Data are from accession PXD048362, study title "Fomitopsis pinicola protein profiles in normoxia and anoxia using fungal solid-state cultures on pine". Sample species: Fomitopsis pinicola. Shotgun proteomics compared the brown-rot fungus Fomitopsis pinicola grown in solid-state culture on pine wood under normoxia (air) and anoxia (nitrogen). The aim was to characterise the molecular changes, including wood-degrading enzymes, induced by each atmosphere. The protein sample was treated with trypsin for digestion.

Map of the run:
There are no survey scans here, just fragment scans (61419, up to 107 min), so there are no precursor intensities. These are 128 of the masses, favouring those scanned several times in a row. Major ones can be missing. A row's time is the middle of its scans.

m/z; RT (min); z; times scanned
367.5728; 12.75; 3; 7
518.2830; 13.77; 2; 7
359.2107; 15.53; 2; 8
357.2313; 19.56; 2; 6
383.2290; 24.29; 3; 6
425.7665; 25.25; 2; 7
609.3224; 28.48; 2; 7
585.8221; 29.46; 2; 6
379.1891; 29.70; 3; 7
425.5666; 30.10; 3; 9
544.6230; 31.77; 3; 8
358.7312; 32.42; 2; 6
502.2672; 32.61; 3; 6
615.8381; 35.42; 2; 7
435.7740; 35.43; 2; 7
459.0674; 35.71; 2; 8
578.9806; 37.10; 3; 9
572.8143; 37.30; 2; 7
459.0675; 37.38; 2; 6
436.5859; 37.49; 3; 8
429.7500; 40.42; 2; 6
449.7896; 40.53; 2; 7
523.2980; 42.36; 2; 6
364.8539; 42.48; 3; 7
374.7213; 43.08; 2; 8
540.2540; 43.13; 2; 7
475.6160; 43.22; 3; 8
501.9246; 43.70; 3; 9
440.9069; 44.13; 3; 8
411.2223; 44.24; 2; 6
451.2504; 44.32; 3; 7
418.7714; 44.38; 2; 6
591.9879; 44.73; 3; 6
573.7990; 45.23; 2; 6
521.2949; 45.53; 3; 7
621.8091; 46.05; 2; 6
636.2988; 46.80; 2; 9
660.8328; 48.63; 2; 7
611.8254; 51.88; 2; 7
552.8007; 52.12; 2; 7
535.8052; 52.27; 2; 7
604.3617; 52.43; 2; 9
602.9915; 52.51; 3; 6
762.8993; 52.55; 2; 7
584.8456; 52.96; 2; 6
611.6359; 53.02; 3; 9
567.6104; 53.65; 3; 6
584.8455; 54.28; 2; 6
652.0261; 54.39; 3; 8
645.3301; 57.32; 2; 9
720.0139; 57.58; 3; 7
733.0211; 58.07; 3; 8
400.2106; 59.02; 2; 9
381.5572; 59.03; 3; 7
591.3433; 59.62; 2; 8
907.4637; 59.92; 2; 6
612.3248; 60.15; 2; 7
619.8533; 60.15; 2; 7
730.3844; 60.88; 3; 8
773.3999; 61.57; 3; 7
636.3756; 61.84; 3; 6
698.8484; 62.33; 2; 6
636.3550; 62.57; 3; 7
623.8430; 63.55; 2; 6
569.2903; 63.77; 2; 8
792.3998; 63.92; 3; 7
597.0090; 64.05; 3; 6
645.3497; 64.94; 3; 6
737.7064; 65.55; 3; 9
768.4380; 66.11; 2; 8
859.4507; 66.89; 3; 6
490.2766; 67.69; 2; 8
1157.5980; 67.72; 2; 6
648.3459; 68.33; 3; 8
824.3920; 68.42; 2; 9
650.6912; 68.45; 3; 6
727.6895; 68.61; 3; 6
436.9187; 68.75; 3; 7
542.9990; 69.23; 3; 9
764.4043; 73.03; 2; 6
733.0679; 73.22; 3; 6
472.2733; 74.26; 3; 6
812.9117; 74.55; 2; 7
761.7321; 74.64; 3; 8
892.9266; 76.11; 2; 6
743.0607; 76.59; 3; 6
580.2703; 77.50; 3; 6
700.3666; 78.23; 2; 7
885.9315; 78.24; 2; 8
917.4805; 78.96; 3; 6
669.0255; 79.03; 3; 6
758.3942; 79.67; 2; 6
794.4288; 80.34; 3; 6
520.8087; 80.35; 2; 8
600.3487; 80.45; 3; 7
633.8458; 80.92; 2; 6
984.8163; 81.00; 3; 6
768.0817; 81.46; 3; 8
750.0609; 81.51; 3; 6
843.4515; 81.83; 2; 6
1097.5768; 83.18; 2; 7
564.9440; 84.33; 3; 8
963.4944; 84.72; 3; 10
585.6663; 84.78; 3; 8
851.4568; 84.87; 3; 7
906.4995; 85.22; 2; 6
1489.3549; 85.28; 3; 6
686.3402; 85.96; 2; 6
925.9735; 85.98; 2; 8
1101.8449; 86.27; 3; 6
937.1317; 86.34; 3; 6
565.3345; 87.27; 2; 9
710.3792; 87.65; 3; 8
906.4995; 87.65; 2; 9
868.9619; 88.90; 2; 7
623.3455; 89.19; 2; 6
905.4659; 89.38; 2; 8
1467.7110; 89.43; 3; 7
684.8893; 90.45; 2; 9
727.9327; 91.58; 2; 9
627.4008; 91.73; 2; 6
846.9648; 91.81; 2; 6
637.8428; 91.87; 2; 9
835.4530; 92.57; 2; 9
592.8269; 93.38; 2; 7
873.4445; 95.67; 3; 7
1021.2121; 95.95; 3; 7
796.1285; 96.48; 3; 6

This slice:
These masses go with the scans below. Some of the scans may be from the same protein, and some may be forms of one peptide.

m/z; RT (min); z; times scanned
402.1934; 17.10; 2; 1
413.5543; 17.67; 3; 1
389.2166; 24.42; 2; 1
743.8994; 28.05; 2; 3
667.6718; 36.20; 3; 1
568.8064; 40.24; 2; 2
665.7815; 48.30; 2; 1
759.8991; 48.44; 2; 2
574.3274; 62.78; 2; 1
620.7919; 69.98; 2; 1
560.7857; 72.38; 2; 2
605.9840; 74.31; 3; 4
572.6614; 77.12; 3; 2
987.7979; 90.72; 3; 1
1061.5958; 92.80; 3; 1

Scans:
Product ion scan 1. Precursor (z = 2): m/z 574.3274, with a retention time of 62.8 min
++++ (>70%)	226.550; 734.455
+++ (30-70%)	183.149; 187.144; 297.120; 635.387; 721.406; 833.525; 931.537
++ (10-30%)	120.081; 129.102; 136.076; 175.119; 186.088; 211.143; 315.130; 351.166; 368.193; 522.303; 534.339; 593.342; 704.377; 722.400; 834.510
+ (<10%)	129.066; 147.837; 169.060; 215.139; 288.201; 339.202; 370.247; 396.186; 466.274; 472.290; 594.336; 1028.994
Leading candidate: EGQVVTFVLR
Confidence in the match: 0.99
Lower-ranked matches: nothing close
Source protein: Uncharacterized protein (FOMPIDRAFT_98264, S8DK41, Fomitopsis schrenkii)
Assignments:
120.081  imm(F)
169.060  b2-H2O
175.119  y1
186.088  int(GQ)
288.201  y2
297.120  b3-H2O
315.130  b3
370.247  y3-NH3
396.186  b4-H2O
472.290  y8-H2O^2+
534.339  y4
635.387  y5
734.455  y6
833.525  y7

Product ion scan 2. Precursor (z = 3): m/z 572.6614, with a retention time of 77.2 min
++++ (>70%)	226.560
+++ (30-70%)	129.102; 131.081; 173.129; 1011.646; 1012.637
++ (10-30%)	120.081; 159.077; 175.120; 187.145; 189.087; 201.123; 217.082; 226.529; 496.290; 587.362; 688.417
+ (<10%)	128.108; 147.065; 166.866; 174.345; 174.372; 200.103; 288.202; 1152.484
Leading candidate: SASETTKPLLTWLIR
Confidence in the match: 0.90
Lower-ranked matches: nothing close
Source protein: Uncharacterized protein (FOMPIDRAFT_98264, S8DK41, Fomitopsis schrenkii)
Assignments:
131.081  a2
159.077  b2
175.120  y1
288.202  y2
587.362  y4
688.417  y5
1011.646  y8

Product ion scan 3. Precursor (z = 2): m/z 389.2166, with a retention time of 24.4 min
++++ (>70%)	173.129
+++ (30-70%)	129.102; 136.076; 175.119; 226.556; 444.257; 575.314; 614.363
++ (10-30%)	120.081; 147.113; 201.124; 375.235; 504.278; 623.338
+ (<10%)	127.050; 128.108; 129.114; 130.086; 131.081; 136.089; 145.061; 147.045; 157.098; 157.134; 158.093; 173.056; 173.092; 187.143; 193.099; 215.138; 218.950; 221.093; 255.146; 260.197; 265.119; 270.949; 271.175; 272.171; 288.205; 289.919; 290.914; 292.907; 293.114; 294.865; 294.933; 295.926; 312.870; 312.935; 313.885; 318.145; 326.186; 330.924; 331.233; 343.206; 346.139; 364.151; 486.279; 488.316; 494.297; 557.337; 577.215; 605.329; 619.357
Leading candidate: YGITAPR
Confidence in the match: 0.99
Lower-ranked matches: nothing close
Source protein: FAD/NAD-binding domain-containing protein (FOMPIDRAFT_153448, S8E134, Fomitopsis schrenkii)
Assignments:
129.114  imm(R)
136.076  imm(Y)
158.093  y1-NH3
175.119  y1
193.099  a2
221.093  b2
255.146  y2-NH3
272.171  y2
326.186  y3-NH3
343.206  y3
444.257  y4
557.337  y5
614.363  y6

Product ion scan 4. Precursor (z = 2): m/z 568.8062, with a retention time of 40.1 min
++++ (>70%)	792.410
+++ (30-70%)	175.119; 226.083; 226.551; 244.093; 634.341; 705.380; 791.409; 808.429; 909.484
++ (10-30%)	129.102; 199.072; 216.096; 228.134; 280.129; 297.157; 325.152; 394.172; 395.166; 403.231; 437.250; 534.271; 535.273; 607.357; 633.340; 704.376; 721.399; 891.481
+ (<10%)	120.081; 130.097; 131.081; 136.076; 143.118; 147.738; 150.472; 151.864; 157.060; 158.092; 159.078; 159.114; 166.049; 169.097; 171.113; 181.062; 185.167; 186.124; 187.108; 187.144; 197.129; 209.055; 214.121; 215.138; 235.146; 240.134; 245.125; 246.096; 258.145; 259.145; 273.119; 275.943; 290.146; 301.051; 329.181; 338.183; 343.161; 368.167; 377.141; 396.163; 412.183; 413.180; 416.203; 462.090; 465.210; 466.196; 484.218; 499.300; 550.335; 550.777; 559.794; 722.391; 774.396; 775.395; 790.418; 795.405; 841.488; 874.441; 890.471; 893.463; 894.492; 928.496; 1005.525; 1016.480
Leading candidate: GGLTSNGLVYR
Confidence in the match: 0.99
Lower-ranked matches: nothing close
Source protein: Uncharacterized protein (FOMPIDRAFT_98264, S8DK41, Fomitopsis schrenkii)
Assignments:
136.076  imm(Y)
158.092  y1-NH3
175.119  y1
228.134  b3
329.181  b4
338.183  y2
437.250  y3
550.335  y4
559.794  p-H2O^2+
607.357  y5
704.376  y6-NH3
721.399  y6
790.418  y7-H2O
791.409  y7-NH3
808.429  y7
909.484  y8
1005.525  y9-NH3
Likely co-fragmented peptide: ENVSAVMIDR (2+, m/z 567.28): b2 244.093, y2 290.146, b3 343.161, y3 403.231, y4 534.271, y5 633.340, y8 890.471

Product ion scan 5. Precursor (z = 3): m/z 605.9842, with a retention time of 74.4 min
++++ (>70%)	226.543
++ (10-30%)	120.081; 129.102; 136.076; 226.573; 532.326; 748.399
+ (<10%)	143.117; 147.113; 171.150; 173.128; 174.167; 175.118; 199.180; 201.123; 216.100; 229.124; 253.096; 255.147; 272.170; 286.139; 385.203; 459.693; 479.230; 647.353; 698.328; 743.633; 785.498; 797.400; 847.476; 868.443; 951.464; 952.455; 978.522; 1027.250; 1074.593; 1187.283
Leading candidate: FLHDQGVATVTDFLPR
Confidence in the match: 0.99
Lower-ranked matches: nothing close
Source protein: Uncharacterized protein (FOMPIDRAFT_98264, S8DK41, Fomitopsis schrenkii)
Assignments:
120.081  imm(F)
175.118  y1
255.147  y2-NH3
272.170  y2
532.326  y4
647.353  y5
698.328  b6
748.399  y6
797.400  b7
847.476  y7
868.443  b8
951.464  b9-H2O
952.455  b9-NH3

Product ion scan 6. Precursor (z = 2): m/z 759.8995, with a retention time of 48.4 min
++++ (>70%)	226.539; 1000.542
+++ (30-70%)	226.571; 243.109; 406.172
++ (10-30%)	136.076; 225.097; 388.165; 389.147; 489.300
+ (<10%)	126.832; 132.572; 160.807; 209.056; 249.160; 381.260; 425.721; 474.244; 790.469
Leading candidate: QNYIPNSNVLQTK
Confidence in the match: 0.90
Lower-ranked matches: nothing close
Source protein: Uncharacterized protein (FOMPIDRAFT_98264, S8DK41, Fomitopsis schrenkii)
Assignments:
136.076  imm(Y)
225.097  b2-H2O
243.109  b2
388.165  b3-H2O
389.147  b3-NH3
406.172  b3
489.300  y4
1000.542  y9

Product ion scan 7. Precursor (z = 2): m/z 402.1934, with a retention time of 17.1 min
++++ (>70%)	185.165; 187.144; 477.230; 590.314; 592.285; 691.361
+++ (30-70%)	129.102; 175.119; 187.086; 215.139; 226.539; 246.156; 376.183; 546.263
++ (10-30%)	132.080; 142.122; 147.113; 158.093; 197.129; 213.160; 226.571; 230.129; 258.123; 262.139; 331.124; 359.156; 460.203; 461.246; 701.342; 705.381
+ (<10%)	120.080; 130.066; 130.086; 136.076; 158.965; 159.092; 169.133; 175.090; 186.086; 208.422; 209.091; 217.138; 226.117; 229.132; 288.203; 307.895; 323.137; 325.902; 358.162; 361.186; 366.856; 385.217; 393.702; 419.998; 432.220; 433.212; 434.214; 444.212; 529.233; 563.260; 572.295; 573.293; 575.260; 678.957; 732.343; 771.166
Leading candidate: AWNADAR
Confidence in the match: 0.99
Lower-ranked matches: nothing close
Source protein: Uncharacterized protein (FOMPIDRAFT_98264, S8DK41, Fomitopsis schrenkii)
Assignments:
158.093  y1-NH3
159.092  imm(W)
175.119  y1
229.132  y2-NH3
230.129  a2
246.156  y2
258.123  b2
358.162  y6-NH3^2+
361.186  y3
432.220  y4
529.233  y5-NH3
546.263  y5
732.343  y6

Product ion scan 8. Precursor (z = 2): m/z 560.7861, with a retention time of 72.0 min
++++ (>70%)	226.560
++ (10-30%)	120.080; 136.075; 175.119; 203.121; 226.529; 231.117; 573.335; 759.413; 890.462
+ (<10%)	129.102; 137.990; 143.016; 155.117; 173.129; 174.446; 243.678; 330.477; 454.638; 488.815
Leading candidate: VMMWVAIDR
Confidence in the match: 0.95
Lower-ranked matches: nothing close
Source protein: Uncharacterized protein (FOMPIDRAFT_98264, S8DK41, Fomitopsis schrenkii)
Assignments:
175.119  y1
203.121  a2
231.117  b2
573.335  y5
759.413  y6
890.462  y7

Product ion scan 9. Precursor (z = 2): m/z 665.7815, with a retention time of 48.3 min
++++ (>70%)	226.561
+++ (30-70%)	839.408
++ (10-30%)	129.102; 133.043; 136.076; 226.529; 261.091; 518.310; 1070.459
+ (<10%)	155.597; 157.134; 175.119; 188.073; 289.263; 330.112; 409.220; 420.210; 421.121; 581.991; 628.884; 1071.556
Leading candidate: MEC(cam)APAFDYAR
Confidence in the match: 0.99
Lower-ranked matches: nothing close
Source protein: Uncharacterized protein (FOMPIDRAFT_98264, S8DK41, Fomitopsis schrenkii)
Assignments:
133.043  imm(C(cam))
136.076  imm(Y)
175.119  y1
261.091  b2
409.220  y3
420.210  y7^2+
421.121  b3
839.408  y7

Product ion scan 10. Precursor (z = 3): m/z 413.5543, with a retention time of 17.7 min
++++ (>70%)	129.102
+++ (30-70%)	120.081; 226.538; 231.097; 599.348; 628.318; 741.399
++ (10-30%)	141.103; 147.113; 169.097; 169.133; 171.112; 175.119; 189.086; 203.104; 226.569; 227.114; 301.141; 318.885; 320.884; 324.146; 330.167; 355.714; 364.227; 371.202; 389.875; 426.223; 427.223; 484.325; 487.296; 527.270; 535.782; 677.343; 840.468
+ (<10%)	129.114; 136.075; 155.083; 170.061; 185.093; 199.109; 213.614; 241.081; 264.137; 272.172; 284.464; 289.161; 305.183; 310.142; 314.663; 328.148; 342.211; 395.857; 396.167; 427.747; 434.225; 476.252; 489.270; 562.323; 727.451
Leading candidate: APTEVLTTHNR
Confidence in the match: 0.99
Lower-ranked matches: nothing close
Source protein: FAD/NAD-binding domain-containing protein (FOMPIDRAFT_153448, S8E134, Fomitopsis schrenkii)
Assignments:
129.114  imm(R)
141.103  a2
169.097  b2
175.119  y1
213.614  y3^2+
264.137  y4^2+
289.161  y2
310.142  int(PTE-H2O)
314.663  y5^2+
328.148  int(PTE)
330.167  int(TEV)
371.202  y6^2+
389.875  y10^3+
426.223  y3
476.252  y8-H2O^2+
527.270  y4
535.782  y9^2+
628.318  y5
741.399  y6
840.468  y7

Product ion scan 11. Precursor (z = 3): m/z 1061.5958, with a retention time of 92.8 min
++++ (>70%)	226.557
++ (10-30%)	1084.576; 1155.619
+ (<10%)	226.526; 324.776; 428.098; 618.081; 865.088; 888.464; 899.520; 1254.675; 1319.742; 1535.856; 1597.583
Leading candidate: GVILAAPFHSAAIALSQPALVAPVPEQPYVR
Confidence in the match: 0.60
Lower-ranked matches: nothing close
Source protein: FAD/NAD-binding domain-containing protein (FOMPIDRAFT_153448, S8E134, Fomitopsis schrenkii), if the peptide is right
Assignments:
888.464  y7
899.520  b19-H2O^2+
1084.576  y9
1155.619  y10
1254.675  y11
1319.742  b14
1535.856  y14

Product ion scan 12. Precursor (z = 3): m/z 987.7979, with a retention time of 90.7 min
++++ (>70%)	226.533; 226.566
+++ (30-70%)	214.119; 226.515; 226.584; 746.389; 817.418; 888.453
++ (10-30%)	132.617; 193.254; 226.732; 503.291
Leading candidate: VNYGQDVDALHALEGMC(cam)SLAAENAASVR
Confidence in the match: 0.60
Lower-ranked matches: nothing close
Source protein: FAD/NAD-binding domain-containing protein (FOMPIDRAFT_153448, S8E134, Fomitopsis schrenkii), if the peptide is right
Assignments:
214.119  b2
503.291  y5
817.418  y8
888.453  y9

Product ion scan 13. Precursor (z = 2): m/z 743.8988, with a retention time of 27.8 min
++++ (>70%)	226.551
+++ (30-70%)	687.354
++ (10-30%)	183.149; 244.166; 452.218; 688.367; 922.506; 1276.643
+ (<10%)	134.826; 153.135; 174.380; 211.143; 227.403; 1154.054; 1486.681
Leading candidate: IPPEGAPPAGSAPTPK
Confidence in the match: 0.90
Lower-ranked matches: nothing close
Source protein: Uncharacterized protein (FOMPIDRAFT_98264, S8DK41, Fomitopsis schrenkii)
Assignments:
183.149  a2
211.143  b2
244.166  y2
687.354  y15^2+
922.506  y10
1276.643  y14

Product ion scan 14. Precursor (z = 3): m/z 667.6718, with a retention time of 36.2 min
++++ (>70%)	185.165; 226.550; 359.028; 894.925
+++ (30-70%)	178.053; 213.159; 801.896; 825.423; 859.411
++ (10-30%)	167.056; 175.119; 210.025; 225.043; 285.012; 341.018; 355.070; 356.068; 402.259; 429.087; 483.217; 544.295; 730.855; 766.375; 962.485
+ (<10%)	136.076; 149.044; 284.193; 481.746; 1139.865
Leading candidate: unassigned

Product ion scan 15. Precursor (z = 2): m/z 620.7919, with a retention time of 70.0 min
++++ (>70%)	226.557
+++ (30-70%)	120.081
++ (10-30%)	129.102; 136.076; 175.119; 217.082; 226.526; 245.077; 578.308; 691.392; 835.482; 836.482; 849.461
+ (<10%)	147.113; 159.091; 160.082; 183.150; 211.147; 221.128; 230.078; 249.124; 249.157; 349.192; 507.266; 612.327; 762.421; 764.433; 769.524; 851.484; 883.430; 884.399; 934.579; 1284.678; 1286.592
Leading candidate: DELYEEIMAK
Confidence in the match: 0.90
Lower-ranked matches: nothing close
Source protein: Uncharacterized protein (FOMPIDRAFT_98264, S8DK41, Fomitopsis schrenkii)
Assignments:
129.102  y1-H2O
136.076  imm(Y)
147.113  y1
217.082  a2
245.077  b2
349.192  y3
883.430  y7

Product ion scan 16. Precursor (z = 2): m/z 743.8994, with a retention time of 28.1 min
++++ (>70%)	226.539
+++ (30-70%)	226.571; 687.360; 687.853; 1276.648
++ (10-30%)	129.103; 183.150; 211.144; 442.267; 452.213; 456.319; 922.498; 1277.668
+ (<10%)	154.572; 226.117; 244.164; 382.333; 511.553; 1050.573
The same precursor as scan 13 and at about the same time. Shared peaks include that scan's b2, y2, y10, y14 and y15^2+.
Leading candidate: IPPEGAPPAGSAPTPK
Confidence in the match: 0.90
Lower-ranked matches: nothing close
Source protein: Uncharacterized protein (FOMPIDRAFT_98264, S8DK41, Fomitopsis schrenkii)
Assignments:
129.103  y1-H2O
183.150  a2
211.144  b2
226.117  int(GAP)
244.164  y2
442.267  y4
452.213  int(PPEGA)
687.360  y15^2+
922.498  y10
1050.573  y12
1276.648  y14

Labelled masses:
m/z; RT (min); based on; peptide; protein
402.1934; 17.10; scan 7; AWNADAR; Uncharacterized protein (S8DK41)
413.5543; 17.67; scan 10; APTEVLTTHNR; FAD/NAD-binding domain-containing protein (S8E134)
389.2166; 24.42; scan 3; YGITAPR; FAD/NAD-binding domain-containing protein (S8E134)
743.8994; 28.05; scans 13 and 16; IPPEGAPPAGSAPTPK; Uncharacterized protein (S8DK41)
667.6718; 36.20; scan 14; unlabelled; -
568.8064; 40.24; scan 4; GGLTSNGLVYR; Uncharacterized protein (S8DK41)
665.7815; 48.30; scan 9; MEC(cam)APAFDYAR; Uncharacterized protein (S8DK41)
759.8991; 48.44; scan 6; QNYIPNSNVLQTK; Uncharacterized protein (S8DK41)
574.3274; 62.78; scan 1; EGQVVTFVLR; Uncharacterized protein (S8DK41)
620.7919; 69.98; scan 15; DELYEEIMAK; Uncharacterized protein (S8DK41)
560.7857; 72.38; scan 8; VMMWVAIDR; Uncharacterized protein (S8DK41)
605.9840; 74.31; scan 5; FLHDQGVATVTDFLPR; Uncharacterized protein (S8DK41)
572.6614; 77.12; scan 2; SASETTKPLLTWLIR; Uncharacterized protein (S8DK41)
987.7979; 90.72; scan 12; VNYGQDVDALHALEGMC(cam)SLAAENAASVR (uncertain); FAD/NAD-binding domain-containing protein (S8E134), if the peptide is right
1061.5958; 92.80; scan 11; GVILAAPFHSAAIALSQPALVAPVPEQPYVR (uncertain); FAD/NAD-binding domain-containing protein (S8E134), if the peptide is right

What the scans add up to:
- Scans 1, 2, 4, 5, 6, 7, 8, 9, 13, 15 and 16: 10 peptides of Uncharacterized protein (FOMPIDRAFT_98264, S8DK41, Fomitopsis schrenkii). These scans cover residues 59-87, 91-105, 118-128, 208-233, 477-485, 508-524 and 570-580 of its 679 residues.
- Scans 3 and 10: 2 peptides of FAD/NAD-binding domain-containing protein (FOMPIDRAFT_153448, S8E134, Fomitopsis schrenkii). These scans cover residues 174-180 and 381-391 of its 538 residues. Scans 11 and 12 may belong here too.